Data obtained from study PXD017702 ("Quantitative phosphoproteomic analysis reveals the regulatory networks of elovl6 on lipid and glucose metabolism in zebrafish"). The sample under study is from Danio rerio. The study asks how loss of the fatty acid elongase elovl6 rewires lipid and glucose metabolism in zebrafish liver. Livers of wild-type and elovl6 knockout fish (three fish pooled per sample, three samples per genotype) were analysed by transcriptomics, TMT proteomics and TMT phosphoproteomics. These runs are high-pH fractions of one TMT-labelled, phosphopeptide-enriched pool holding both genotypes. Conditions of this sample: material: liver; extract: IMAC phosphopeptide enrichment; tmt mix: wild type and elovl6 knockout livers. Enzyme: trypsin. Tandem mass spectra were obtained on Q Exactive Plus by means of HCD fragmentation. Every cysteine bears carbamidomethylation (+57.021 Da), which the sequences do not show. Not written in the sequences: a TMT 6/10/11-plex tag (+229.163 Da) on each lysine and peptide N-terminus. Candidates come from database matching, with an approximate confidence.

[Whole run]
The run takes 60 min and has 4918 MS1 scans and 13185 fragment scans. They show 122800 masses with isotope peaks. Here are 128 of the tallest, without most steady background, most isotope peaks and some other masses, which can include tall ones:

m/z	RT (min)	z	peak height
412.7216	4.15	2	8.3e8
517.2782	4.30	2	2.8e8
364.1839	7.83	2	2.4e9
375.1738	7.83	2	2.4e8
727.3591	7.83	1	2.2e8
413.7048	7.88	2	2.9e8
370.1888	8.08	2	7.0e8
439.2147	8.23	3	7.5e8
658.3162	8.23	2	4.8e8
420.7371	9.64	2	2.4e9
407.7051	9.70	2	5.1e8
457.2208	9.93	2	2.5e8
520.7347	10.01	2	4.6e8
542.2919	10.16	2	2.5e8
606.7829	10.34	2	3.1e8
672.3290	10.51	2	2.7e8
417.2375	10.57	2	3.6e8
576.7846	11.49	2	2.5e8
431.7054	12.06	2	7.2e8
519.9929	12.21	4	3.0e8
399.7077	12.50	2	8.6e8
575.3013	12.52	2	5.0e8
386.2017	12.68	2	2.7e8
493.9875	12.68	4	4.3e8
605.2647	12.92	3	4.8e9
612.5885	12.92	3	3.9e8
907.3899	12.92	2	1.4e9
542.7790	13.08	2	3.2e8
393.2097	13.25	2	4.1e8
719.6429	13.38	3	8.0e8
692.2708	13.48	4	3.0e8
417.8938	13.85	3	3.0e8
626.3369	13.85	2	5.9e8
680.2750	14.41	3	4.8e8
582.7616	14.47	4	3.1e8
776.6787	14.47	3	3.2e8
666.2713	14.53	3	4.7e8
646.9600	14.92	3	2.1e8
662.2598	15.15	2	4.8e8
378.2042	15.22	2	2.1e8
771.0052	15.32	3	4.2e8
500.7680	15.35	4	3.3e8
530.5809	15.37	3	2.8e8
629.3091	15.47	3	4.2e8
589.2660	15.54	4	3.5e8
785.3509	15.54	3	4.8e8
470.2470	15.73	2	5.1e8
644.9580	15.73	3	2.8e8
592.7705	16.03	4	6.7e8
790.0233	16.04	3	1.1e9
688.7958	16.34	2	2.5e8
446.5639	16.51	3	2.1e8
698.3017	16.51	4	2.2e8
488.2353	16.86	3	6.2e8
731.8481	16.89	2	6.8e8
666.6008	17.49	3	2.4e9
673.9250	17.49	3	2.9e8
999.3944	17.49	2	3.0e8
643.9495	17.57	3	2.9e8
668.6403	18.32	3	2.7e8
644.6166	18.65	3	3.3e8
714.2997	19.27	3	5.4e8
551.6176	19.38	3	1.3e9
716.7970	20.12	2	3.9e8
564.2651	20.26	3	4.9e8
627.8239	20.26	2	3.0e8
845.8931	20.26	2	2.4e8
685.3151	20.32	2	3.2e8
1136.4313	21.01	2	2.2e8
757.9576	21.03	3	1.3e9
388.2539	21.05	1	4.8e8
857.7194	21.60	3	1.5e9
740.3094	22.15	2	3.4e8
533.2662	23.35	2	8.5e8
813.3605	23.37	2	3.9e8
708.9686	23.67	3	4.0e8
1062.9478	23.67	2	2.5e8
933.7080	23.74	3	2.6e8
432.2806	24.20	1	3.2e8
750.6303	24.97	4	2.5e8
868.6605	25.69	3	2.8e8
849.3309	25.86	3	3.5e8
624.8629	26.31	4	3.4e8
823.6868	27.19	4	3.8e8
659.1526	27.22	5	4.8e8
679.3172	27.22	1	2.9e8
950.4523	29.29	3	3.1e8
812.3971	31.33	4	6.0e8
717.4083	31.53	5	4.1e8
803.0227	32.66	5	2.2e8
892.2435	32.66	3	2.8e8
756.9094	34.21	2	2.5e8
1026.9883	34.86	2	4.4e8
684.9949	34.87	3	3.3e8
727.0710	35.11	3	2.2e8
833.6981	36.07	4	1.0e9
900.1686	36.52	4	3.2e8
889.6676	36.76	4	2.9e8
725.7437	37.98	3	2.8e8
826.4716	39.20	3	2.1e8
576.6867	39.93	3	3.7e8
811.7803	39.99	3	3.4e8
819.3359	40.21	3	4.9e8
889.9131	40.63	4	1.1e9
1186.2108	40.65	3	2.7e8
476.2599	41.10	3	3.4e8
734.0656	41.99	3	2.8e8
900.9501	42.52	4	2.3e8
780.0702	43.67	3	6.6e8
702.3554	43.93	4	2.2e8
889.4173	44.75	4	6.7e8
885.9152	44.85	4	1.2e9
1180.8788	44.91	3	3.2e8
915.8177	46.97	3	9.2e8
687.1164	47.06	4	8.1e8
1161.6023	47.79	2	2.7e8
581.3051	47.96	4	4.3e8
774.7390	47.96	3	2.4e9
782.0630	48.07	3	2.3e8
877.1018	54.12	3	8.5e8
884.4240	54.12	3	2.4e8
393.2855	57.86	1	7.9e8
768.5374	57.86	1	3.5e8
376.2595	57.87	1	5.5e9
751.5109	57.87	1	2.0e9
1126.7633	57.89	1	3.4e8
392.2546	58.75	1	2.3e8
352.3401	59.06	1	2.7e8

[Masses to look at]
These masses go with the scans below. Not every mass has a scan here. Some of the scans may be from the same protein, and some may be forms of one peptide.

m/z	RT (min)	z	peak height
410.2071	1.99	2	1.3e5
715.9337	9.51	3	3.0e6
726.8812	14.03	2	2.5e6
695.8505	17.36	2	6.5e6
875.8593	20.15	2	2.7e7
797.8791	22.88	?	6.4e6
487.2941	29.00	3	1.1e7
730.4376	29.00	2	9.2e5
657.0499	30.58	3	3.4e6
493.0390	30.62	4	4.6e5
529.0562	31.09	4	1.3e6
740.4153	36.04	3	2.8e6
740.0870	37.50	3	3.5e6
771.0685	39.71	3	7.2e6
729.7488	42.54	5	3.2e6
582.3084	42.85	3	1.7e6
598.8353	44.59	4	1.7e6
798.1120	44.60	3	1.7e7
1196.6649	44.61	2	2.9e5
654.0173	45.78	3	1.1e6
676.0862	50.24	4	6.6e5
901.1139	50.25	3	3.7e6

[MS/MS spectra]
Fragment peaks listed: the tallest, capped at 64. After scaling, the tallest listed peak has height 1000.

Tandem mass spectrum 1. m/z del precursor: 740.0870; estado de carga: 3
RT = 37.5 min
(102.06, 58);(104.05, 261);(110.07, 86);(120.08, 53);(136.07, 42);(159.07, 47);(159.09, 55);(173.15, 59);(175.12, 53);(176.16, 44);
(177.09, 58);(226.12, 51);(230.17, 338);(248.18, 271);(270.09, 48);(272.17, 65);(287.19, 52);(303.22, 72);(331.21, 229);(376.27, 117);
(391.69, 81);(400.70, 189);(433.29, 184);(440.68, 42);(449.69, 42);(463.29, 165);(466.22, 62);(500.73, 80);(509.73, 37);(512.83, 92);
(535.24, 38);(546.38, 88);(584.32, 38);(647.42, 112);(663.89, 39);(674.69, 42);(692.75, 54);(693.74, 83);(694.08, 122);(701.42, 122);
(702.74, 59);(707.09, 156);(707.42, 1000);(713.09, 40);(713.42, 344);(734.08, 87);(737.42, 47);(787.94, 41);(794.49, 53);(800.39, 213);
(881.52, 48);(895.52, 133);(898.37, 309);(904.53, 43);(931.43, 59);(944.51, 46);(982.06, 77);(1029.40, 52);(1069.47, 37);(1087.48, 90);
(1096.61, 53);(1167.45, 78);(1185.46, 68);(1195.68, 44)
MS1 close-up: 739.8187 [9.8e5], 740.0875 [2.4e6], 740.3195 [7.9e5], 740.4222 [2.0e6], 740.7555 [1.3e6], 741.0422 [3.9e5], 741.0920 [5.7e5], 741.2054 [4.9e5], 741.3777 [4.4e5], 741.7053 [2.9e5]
Fragment assignments: y1+ (376.27), y2+ (433.29), y3+ (546.38), y4+ (647.42), y5+ (794.49), y6+ (881.52), y8+ (1096.61), y9+ (1195.68), y13++ (944.51), b1+ (331.21), y13-H3PO4++ (895.52), b5-H3PO4++ (463.29), b6-H3PO4++ (512.83), b9-H3PO4++ (663.89), b10-H3PO4++ (737.42), b11-H3PO4++ (787.94), a1+ (303.22), prec-H3PO4+++ (707.42), prec-H2O+++ (734.08), F immonium (120.08), intact tag (230.17)
Ranking:
1. TPGKT[Phospho]VTNSFTIGK, confident, 99%

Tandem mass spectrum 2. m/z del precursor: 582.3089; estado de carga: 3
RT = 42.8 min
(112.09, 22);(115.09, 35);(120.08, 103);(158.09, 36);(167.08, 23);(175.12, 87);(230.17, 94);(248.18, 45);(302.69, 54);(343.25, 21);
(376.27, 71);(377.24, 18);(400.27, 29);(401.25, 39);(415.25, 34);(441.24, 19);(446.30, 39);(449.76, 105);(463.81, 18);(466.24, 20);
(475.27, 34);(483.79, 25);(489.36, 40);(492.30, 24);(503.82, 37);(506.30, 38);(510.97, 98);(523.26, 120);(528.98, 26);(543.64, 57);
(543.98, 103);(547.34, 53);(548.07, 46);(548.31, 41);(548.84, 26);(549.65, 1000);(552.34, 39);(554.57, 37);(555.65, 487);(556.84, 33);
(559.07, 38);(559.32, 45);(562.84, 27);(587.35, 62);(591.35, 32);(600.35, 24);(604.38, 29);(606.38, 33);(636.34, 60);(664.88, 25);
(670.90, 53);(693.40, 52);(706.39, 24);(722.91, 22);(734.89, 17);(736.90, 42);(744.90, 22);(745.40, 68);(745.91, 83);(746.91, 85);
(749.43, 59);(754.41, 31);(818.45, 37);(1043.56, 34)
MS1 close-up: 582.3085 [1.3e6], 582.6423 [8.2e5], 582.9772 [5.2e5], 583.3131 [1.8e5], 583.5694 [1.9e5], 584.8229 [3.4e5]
Fragment assignments: y1+ (175.12), y4+ (466.24), y5+ (523.26), y6+ (636.34), y7+ (749.43), b1+ (377.24), b3++ (302.69), b5++ (415.25), y1-NH3+ (158.09), y8-H3PO4+ (818.45), y10-H3PO4+ (1043.56), b3-NH3+ (587.35), b6-H3PO4++ (449.76), b7-H3PO4++ (506.30), b8-H3PO4++ (562.84), b9-H3PO4++ (591.35), b10-H3PO4++ (664.88), b11-H3PO4++ (693.40), prec-H3PO4+++ (549.65), R-NH3 immonium (112.09), F immonium (120.08), intact tag (230.17)
Ranking:
1. FARPQS[Phospho]LIGFGSR, confident, 99%

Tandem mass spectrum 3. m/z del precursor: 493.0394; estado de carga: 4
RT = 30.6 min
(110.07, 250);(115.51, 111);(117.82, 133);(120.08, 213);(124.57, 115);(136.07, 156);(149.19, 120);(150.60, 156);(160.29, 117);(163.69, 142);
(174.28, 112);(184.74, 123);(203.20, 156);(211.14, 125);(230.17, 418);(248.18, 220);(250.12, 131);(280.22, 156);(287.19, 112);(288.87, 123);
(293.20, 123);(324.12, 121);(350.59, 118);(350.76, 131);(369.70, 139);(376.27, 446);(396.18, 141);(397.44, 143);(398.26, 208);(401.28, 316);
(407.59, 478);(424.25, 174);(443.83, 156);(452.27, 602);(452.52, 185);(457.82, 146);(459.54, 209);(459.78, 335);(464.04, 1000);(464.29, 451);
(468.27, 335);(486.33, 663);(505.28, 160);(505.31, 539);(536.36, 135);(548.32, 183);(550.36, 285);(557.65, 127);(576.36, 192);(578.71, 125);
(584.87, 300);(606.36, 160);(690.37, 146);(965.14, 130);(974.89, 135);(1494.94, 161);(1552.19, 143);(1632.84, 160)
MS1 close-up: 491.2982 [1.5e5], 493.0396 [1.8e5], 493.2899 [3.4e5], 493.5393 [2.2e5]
Fragment assignments: y1+ (376.27), y2+ (505.31), y3+ (606.36), b2++ (350.76), b3++ (401.28), b4++ (457.82), b5++ (486.33), b6++ (550.36), b7-H3PO4++ (584.87), intact tag (230.17)
Ranking:
1. KITIGQS[Phospho]PTEK, confident, 99%

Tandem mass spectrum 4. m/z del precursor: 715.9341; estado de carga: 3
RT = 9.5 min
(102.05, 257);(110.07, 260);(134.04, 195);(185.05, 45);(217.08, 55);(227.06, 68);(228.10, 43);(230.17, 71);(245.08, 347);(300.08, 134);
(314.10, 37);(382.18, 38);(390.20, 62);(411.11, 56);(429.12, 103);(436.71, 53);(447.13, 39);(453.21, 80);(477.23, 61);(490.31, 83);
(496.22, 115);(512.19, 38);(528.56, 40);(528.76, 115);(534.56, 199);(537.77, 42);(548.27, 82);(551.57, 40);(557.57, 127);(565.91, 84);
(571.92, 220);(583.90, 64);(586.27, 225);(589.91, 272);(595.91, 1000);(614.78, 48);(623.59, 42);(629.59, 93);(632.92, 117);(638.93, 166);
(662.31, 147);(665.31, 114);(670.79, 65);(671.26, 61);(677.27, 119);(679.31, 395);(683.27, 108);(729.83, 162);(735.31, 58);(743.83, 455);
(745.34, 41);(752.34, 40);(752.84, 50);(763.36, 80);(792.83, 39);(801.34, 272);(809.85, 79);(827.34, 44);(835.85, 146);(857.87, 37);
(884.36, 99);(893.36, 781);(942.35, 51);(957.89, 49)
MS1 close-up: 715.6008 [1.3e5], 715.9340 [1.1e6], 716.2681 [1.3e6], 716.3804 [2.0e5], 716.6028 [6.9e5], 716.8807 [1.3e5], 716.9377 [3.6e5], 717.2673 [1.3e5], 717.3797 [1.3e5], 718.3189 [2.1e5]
Fragment assignments: y1+ (134.04), b1+ (390.20), b2+ (477.23), b3+ (548.27), b4+ (662.31), b5+ (763.36), b7++ (528.76), b8++ (586.27), b9++ (614.78), b10++ (679.31), b11++ (743.83), b12++ (801.34), b14++ (942.35), y2-H2O+ (245.08), y4-H3PO4+ (447.13), b5-H2O+ (745.34), b10-NH3++ (670.79), b11-NH3++ (735.31), b12-NH3++ (792.83), b13-H3PO4++ (835.85), b14-H3PO4++ (893.36), b15-H3PO4++ (957.89), prec-H3PO4+++ (683.27), E immonium (102.05), H immonium (110.07), intact tag (230.17)
Ranking:
1. CSANTHRDGEEDS[Phospho]DED, confident, 99%

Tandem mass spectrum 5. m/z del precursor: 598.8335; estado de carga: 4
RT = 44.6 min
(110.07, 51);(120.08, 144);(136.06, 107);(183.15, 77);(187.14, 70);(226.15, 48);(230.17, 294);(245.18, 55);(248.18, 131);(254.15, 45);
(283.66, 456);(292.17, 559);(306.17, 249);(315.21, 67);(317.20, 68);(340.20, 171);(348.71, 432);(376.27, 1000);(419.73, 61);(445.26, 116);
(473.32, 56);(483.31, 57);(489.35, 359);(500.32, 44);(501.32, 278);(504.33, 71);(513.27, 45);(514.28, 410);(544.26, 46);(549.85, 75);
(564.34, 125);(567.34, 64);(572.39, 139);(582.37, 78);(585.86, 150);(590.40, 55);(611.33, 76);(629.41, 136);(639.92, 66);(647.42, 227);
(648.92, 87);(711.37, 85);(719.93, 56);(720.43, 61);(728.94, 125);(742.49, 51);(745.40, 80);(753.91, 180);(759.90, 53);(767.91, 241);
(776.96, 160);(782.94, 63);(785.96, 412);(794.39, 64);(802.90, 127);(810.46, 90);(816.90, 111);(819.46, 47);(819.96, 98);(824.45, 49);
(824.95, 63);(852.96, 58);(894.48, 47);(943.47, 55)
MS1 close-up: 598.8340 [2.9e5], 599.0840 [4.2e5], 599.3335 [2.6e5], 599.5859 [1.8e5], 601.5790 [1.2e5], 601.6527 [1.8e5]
Fragment assignments: y1+ (376.27), y2+ (489.35), y2++ (245.18), y3+ (590.40), y4+ (647.42), y10++ (648.92), y11++ (728.94), y12++ (785.96), b1+ (317.20), b2+ (445.26), b12++ (816.90), y3-H2O+ (572.39), y4-H2O+ (629.41), y4-H2O++ (315.21), y5-H2O+ (742.49), y10-H2O++ (639.92), y11-H2O++ (719.93), y11-NH3++ (720.43), y12-H2O++ (776.96), b3-H3PO4+ (514.28), b4-H3PO4+ (611.33), b11-H3PO4++ (711.37), b12-H3PO4++ (767.91), b13-H3PO4++ (824.45), b14-H3PO4++ (852.96), b15-H2O++ (943.47), internal NCIR (544.26), intact tag (230.17), b13-H3PO4++ iso1 (824.95)
Ranking:
1. SQS[Phospho]PINCIRPGILGTLK, confident, 99%

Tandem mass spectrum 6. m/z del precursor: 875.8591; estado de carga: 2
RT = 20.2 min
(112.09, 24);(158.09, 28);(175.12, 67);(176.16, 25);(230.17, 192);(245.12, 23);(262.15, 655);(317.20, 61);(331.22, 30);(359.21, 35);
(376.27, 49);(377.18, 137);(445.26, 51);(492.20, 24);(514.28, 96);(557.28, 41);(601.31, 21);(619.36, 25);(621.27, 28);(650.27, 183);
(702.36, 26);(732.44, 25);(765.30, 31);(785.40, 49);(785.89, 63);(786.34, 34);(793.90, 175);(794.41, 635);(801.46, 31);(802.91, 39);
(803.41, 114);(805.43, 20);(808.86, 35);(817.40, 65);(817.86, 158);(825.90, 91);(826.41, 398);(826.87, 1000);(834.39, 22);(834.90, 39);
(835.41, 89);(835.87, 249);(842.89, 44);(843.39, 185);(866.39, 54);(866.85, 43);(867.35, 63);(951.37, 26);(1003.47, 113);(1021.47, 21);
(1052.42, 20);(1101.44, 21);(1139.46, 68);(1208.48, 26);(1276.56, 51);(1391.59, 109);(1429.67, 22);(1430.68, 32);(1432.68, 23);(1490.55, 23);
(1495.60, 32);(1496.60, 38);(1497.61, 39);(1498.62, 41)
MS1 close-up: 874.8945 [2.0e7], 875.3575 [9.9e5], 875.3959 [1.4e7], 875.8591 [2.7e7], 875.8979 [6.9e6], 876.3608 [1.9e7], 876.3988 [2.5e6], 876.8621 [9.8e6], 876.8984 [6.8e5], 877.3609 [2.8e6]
Fragment assignments: y1+ (175.12), y2+ (262.15), y3+ (377.18), y4+ (492.20), y6+ (650.27), y7+ (765.30), y8+ (951.37), y9+ (1052.42), y10+ (1139.46), b1+ (317.20), b2+ (445.26), b7+ (1101.44), y1-NH3+ (158.09), y2-NH3+ (245.12), y11-H3PO4+ (1208.48), b3-H3PO4+ (514.28), b4-H3PO4+ (601.31), b5-H3PO4+ (702.36), b7-H3PO4+ (1003.47), b10-H3PO4+ (1276.56), b11-H3PO4+ (1391.59), prec-H3PO4++ (826.87), prec-H2O++ (866.85), R-NH3 immonium (112.09), intact tag (230.17), prec-H2O++ iso1 (867.35)
Ranking:
1. SQS[Phospho]STWDSADDSR, confident, 98%

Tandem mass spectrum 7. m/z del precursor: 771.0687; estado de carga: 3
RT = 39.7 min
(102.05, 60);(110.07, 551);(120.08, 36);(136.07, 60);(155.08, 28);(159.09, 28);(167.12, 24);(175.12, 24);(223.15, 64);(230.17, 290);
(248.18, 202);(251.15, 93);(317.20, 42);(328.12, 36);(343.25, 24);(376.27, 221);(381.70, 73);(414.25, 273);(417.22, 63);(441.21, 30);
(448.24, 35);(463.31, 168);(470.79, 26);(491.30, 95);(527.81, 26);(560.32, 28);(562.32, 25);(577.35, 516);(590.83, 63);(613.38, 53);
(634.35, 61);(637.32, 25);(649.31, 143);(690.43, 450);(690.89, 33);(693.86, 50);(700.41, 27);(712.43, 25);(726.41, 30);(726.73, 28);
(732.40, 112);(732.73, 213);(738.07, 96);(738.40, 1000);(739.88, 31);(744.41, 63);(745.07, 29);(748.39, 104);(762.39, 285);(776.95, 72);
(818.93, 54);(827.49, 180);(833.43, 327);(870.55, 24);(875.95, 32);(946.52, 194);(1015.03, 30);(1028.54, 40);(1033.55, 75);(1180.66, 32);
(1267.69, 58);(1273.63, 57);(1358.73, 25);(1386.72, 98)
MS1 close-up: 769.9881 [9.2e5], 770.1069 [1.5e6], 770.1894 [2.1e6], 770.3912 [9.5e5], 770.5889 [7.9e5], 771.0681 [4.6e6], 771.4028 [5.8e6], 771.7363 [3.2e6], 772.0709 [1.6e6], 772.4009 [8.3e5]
Fragment assignments: y1+ (376.27), y2+ (463.31), y3+ (577.35), y4+ (690.43), y5+ (827.49), y5++ (414.25), y6++ (470.79), y7++ (527.81), y11++ (739.88), b1+ (317.20), b2+ (448.24), b4+ (649.31), b5+ (762.39), b6+ (833.43), b7+ (946.52), b8+ (1033.55), y2-H2O++ (223.15), y3-NH3+ (560.32), y8-H3PO4++ (562.32), y9-H3PO4+ (1180.66), y9-H3PO4++ (590.83), y10-H3PO4+ (1267.69), y10-H3PO4++ (634.35), y11-H3PO4++ (690.89), y12-H3PO4++ (726.41), b11-H3PO4+ (1273.63), b12-H3PO4+ (1386.72), b14-H3PO4++ (818.93), b15-H3PO4++ (875.95), prec-H3PO4+++ (738.40), internal LH (251.15), H immonium (110.07), intact tag (230.17)
Ranking:
1. SMSNLAISGS[Phospho]NLHLNSK, confident, 99%

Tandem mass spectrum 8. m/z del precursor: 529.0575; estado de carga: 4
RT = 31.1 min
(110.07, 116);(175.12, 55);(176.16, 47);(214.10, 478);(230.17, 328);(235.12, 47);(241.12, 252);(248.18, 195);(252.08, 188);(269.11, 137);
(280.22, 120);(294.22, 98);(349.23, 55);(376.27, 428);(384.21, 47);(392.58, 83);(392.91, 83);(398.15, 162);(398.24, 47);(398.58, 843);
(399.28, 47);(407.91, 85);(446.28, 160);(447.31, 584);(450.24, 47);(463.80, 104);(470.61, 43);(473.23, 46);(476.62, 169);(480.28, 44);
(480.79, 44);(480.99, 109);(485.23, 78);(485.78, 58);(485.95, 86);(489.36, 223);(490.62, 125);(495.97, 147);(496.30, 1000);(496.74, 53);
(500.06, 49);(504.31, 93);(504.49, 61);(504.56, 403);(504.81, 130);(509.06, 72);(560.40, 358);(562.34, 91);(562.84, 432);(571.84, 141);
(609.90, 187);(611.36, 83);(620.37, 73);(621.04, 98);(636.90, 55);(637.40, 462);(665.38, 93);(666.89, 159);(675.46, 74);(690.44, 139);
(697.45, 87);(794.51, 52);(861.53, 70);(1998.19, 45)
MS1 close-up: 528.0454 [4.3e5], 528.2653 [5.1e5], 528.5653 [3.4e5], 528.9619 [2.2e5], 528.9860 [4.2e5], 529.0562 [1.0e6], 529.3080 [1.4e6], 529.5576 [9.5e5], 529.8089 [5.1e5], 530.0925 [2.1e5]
Fragment assignments: y1+ (376.27), y2+ (447.31), y3+ (560.40), y4+ (697.45), y4++ (349.23), y5+ (794.51), y6++ (446.28), b1++ (294.22), b3++ (399.28), b4++ (463.80), y7-H3PO4++ (480.79), b6-H3PO4++ (562.84), b7-H3PO4++ (611.36), prec-H3PO4++++ (504.56), H immonium (110.07), intact tag (230.17), prec-H3PO4++++ iso1 (504.81)
Ranking:
1. KPLEES[Phospho]PPHLAK, confident, 99%

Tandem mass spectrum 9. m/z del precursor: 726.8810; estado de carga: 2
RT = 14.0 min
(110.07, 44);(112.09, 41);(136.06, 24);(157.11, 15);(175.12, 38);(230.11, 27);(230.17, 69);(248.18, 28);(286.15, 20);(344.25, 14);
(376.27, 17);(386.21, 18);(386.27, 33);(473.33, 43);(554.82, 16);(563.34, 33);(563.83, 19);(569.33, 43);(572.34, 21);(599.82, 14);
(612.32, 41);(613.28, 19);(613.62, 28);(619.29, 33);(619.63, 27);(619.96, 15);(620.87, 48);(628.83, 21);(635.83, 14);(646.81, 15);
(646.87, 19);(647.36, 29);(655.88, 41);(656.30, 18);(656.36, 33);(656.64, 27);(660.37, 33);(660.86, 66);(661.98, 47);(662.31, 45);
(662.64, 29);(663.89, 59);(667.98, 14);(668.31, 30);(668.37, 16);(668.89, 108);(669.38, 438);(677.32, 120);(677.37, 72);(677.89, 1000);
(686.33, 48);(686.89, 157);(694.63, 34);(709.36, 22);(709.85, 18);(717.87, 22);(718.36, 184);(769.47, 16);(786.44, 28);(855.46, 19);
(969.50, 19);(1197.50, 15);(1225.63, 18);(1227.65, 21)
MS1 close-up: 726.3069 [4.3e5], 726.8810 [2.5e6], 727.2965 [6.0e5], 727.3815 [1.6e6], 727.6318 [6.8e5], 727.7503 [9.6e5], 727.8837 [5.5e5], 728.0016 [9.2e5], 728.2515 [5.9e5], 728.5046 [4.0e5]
Fragment assignments: y2+ (230.11), y3+ (386.21), y7+ (786.44), b1+ (386.27), b8++ (612.32), y6-NH3+ (668.37), y8-H3PO4+ (855.46), y9-H3PO4+ (969.50), b3-H3PO4+ (569.33), b8-H3PO4++ (563.34), prec-H3PO4++ (677.89), prec-H2O++ (717.87), prec-NH3++ (718.36), R-NH3 immonium (112.09), intact tag (230.17)
Ranking:
1. RNS[Phospho]TTVVRPN, leaning, 80%
2. something unlisted, doubtful, 20%

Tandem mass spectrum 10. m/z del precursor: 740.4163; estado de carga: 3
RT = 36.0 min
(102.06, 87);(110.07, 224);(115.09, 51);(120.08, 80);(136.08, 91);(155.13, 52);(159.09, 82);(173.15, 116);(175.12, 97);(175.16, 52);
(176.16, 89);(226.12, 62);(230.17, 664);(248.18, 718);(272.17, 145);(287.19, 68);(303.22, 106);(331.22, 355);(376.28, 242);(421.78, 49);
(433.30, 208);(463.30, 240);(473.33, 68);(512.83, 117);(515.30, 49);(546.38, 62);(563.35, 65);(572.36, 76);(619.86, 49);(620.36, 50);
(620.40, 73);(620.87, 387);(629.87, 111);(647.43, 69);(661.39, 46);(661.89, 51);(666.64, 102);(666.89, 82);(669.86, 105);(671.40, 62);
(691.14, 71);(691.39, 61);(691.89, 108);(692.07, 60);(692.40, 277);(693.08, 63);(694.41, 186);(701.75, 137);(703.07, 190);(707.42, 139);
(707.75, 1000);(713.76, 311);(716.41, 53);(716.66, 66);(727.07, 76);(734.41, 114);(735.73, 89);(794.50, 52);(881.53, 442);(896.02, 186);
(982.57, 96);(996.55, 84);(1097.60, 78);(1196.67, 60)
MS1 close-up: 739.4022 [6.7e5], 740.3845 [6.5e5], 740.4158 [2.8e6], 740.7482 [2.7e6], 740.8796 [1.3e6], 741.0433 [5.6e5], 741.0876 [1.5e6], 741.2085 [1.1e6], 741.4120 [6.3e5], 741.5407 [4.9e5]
Relative to scan 1, the neutral mass is about 0.99 Da heavier. The peaks in common include that scan's b1+, y1+, y2+, y3+, y4+, y5+ and y6+.
Fragment assignments: y1+ (376.28), y2+ (433.30), y3+ (546.38), y4+ (647.43), y5+ (794.50), y6+ (881.53), y7+ (996.55), b1+ (331.22), b4++ (421.78), b8++ (669.86), y13-H3PO4++ (896.02), b5-H2O++ (463.30), b6-H2O++ (512.83), b7-H3PO4++ (563.35), b8-H3PO4++ (620.87), a1+ (303.22), prec-H3PO4+++ (707.75), prec-H2O+++ (734.41), F immonium (120.08), intact tag (230.17)
Ranking:
1. TPGKTVT[Phospho]N[Deamidated]SFTIGK, leaning, 80%
2. TPGKT[Phospho]VTNSFTIGK via the M+1 peak, doubtful, 10%

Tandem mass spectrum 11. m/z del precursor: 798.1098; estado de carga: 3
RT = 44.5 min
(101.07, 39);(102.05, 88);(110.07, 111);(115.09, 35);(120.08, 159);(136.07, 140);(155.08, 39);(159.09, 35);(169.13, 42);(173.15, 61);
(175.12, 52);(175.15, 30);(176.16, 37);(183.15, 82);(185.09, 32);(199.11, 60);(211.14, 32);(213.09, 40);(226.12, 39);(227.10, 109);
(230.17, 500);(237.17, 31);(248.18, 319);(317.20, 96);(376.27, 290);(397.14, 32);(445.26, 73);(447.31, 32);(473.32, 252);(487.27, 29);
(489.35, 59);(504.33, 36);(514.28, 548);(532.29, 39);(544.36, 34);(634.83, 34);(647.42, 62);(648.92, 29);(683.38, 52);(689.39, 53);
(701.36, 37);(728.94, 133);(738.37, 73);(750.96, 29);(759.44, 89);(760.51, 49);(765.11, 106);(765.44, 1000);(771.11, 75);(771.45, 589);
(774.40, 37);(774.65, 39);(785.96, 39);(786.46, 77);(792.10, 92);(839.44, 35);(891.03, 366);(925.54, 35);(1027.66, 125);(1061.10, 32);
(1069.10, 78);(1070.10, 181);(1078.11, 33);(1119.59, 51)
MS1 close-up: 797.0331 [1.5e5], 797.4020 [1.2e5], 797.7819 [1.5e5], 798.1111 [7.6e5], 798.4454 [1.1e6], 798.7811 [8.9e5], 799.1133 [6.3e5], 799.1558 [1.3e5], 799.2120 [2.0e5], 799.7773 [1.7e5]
The same neutral mass as scan 5, in a different charge state and at about the same time. The peaks in common include that scan's b1+, b2+, y1+, y2+, y4+, y10++, y11++ and y12++.
Fragment assignments: y1+ (376.27), y2+ (489.35), y4+ (647.42), y5+ (760.51), y8+ (1027.66), y10++ (648.92), y11++ (728.94), y12++ (785.96), y14++ (891.03), b1+ (317.20), b2+ (445.26), y15-H3PO4++ (925.54), b3-H3PO4+ (514.28), prec-H3PO4+++ (765.44), prec-H2O+++ (792.10), internal PG (155.08), internal PI-CO (183.15), internal PI (211.14), Q immonium (101.07), intact tag (230.17)
Ranking:
1. SQS[Phospho]PINCIRPGILGTLK, confident, 99%

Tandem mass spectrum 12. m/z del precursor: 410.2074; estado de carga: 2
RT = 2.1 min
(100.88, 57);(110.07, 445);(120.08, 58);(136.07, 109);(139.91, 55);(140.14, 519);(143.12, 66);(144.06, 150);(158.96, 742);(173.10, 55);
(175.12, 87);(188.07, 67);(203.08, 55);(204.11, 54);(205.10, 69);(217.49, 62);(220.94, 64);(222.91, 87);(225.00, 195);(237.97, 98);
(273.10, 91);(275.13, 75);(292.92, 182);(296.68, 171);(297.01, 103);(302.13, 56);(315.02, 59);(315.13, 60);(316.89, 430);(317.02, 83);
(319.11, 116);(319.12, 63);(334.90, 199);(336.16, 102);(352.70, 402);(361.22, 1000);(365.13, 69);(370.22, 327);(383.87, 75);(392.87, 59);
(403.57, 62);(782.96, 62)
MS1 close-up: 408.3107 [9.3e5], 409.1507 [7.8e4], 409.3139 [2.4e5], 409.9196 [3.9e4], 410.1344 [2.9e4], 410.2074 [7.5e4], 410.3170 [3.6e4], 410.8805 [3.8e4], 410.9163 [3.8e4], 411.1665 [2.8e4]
Fragment assignments: -
Ranking: unassigned

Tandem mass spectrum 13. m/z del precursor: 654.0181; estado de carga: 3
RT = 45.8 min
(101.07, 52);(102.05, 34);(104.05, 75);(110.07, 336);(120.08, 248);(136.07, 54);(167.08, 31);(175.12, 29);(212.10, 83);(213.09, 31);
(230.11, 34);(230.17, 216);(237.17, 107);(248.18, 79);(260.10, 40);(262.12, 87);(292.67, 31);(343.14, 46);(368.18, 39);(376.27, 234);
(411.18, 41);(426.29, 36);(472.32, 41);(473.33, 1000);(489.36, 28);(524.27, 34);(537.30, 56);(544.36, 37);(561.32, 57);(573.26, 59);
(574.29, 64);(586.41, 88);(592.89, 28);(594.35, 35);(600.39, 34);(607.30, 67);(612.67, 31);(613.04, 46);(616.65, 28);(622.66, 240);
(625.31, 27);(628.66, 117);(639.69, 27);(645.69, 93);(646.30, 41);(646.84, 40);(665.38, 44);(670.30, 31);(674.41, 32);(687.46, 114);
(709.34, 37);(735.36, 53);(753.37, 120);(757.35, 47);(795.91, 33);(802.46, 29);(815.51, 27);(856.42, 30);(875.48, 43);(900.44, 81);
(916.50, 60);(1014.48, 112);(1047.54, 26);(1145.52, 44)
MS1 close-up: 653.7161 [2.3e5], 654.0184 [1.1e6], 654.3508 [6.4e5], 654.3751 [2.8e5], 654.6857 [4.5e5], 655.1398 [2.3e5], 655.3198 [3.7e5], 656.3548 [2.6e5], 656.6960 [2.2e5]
Fragment assignments: y1+ (376.27), y2+ (473.33), y2++ (237.17), y3+ (586.41), y4+ (687.46), y5+ (815.51), b1+ (411.18), b2+ (524.27), b3+ (625.31), b4+ (753.37), b5+ (900.44), b6+ (1014.48), b7+ (1145.52), b2-H3PO4+ (426.29), b3-H2O+ (607.30), b4-H2O+ (735.36), b5-H3PO4+ (802.46), b6-H3PO4+ (916.50), b7-H3PO4+ (1047.54), internal TQ-H2O (212.10), internal TQ (230.11), internal MQ (260.10), internal FN (262.12), Q immonium (101.07), M immonium (104.05), F immonium (120.08), intact tag (230.17)
Ranking:
1. T[Phospho]LTQFNMQTLPK, confident, 99%

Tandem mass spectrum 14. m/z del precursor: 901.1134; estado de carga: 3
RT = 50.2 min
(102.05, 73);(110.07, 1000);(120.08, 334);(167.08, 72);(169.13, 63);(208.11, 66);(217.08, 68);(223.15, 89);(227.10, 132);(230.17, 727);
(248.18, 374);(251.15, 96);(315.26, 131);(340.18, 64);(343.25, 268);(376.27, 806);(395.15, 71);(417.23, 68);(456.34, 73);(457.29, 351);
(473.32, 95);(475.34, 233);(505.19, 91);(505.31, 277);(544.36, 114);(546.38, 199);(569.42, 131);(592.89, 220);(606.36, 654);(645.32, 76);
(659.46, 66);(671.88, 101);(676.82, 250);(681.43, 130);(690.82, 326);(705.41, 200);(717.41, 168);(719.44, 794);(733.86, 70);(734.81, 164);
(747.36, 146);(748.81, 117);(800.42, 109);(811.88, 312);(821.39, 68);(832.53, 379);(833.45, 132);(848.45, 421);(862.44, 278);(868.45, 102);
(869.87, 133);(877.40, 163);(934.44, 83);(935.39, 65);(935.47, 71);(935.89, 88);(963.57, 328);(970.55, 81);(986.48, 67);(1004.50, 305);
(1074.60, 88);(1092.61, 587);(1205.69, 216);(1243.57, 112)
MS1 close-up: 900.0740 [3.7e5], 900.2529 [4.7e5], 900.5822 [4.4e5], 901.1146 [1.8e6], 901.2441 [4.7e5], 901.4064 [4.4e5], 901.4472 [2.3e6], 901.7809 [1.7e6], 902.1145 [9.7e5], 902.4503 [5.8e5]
Fragment assignments: y1+ (376.27), y2+ (505.31), y3+ (606.36), y4+ (719.44), y5+ (832.53), y6+ (963.57), y7+ (1092.61), y8+ (1205.69), y9++ (671.88), y11++ (800.42), b1+ (343.25), b2+ (457.29), b4+ (717.41), b5+ (848.45), b6+ (935.47), b10++ (748.81), b12++ (869.87), b13++ (935.39), y7-H2O+ (1074.60), b7-H3PO4+ (1004.50), a1+ (315.26), prec-H3PO4+++ (868.45), internal HI-CO (223.15), internal HI (251.15), internal PCH (395.15), E immonium (102.05), H immonium (110.07), intact tag (230.17), b13++ iso1 (935.89)
Ranking:
1. INPYMSS[Phospho]PCHIEMILTEK, confident, 98%

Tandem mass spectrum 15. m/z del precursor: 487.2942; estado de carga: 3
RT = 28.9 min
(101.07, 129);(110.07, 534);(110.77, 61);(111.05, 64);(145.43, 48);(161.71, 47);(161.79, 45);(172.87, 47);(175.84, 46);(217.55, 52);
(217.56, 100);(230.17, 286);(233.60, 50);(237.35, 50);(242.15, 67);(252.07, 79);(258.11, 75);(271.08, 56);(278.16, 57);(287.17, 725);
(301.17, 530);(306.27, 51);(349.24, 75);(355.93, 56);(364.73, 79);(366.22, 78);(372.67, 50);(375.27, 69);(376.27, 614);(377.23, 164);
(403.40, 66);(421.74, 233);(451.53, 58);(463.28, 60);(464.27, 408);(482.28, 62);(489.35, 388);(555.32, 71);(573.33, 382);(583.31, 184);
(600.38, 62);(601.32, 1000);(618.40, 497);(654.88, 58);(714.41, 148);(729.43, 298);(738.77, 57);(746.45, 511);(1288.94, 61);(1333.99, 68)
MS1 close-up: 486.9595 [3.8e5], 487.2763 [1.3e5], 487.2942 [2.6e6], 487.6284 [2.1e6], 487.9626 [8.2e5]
Fragment assignments: y1+ (376.27), y2+ (489.35), y3+ (618.40), y4+ (746.45), b1+ (377.23), b2+ (464.27), b3+ (601.32), b3++ (301.17), b4+ (714.41), b5++ (421.74), y3-H2O+ (600.38), y4-NH3+ (729.43), y4-H2O++ (364.73), b3-H2O+ (583.31), a1+ (349.24), a3+ (573.33), internal IQ (242.15), internal QE (258.11), Q immonium (101.07), H immonium (110.07), intact tag (230.17)
Ranking:
1. FSHIQEIK, confident, 99%

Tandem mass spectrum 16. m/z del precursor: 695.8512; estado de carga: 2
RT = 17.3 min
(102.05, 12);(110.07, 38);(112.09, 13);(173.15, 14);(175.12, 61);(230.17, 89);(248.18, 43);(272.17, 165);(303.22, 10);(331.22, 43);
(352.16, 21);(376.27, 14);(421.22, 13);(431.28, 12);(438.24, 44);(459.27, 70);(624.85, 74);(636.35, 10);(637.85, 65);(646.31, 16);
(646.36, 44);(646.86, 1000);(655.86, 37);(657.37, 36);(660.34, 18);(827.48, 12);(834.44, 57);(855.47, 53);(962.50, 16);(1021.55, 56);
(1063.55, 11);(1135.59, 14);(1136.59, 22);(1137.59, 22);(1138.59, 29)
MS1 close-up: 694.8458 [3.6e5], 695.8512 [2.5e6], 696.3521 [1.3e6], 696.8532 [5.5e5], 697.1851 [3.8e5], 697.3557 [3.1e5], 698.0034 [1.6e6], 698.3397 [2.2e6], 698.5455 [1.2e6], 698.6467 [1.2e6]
Fragment assignments: y1+ (175.12), y2+ (272.17), b1+ (331.22), b2+ (459.27), b4+ (657.37), b6+ (855.47), y4-H3PO4+ (438.24), y6-H3PO4+ (636.35), y8-H3PO4+ (834.44), y9-H3PO4+ (962.50), b8-H3PO4+ (1021.55), a1+ (303.22), a2+ (431.28), a6+ (827.48), prec-H3PO4++ (646.86), R-NH3 immonium (112.09), intact tag (230.17)
Ranking:
1. TQPTPTPS[Phospho]PR, confident, 99%

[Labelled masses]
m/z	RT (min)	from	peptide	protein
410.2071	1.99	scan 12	not assigned	-
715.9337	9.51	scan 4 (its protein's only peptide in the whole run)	CSANTHRDGEEDS[Phospho]DED	pdcl3 (rests on one peptide)
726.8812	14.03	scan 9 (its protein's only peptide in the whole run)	RNS[Phospho]TTVVRPN (uncertain)	pabir2, if the peptide is right (rests on one peptide)
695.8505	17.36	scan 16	TQPTPTPS[Phospho]PR	esyt2a
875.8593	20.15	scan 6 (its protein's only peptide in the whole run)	SQS[Phospho]STWDSADDSR	eml4 (rests on one peptide)
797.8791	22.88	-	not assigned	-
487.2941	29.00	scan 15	FSHIQEIK	fabp10a
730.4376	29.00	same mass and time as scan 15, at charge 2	FSHIQEIK	fabp10a
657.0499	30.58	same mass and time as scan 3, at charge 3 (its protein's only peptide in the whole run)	KITIGQS[Phospho]PTEK	mthfd1b (rests on one peptide)
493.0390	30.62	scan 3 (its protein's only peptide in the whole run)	KITIGQS[Phospho]PTEK	mthfd1b (rests on one peptide)
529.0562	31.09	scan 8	KPLEES[Phospho]PPHLAK	esyt2a
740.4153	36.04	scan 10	TPGKTVT[Phospho]N[Deamidated]SFTIGK (modification uncertain)	fabp10a
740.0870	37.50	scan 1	TPGKT[Phospho]VTNSFTIGK	fabp10a
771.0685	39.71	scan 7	SMSNLAISGS[Phospho]NLHLNSK	esyt2a
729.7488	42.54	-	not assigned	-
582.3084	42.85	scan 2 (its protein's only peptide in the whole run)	FARPQS[Phospho]LIGFGSR	dock10 (rests on one peptide)
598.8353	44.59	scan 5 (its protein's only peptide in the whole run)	SQS[Phospho]PINCIRPGILGTLK	pabir2 (rests on one peptide)
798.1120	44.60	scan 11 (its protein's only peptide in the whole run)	SQS[Phospho]PINCIRPGILGTLK	pabir2 (rests on one peptide)
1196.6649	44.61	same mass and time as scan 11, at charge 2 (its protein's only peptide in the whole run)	SQS[Phospho]PINCIRPGILGTLK	pabir2 (rests on one peptide)
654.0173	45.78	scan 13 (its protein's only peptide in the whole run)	T[Phospho]LTQFNMQTLPK	eif3d (rests on one peptide)
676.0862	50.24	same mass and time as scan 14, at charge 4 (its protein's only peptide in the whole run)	INPYMSS[Phospho]PCHIEMILTEK	rpl17 (rests on one peptide)
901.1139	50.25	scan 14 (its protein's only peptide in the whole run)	INPYMSS[Phospho]PCHIEMILTEK	rpl17 (rests on one peptide)

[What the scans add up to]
- Scans 1, 10 and 15: 2 peptides of Fatty acid-binding protein 10-A, liver basic (fabp10a, Q9I8L5). These scans cover residues 54-67 and 97-104 of its 126 residues.
- Scans 7, 8 and 16: 3 peptides of Extended synaptotagmin-2-A isoform X1 (esyt2a, A0A8M2BIQ8). These scans cover residues 704-713, 721-732 and 736-752 of its 922 residues.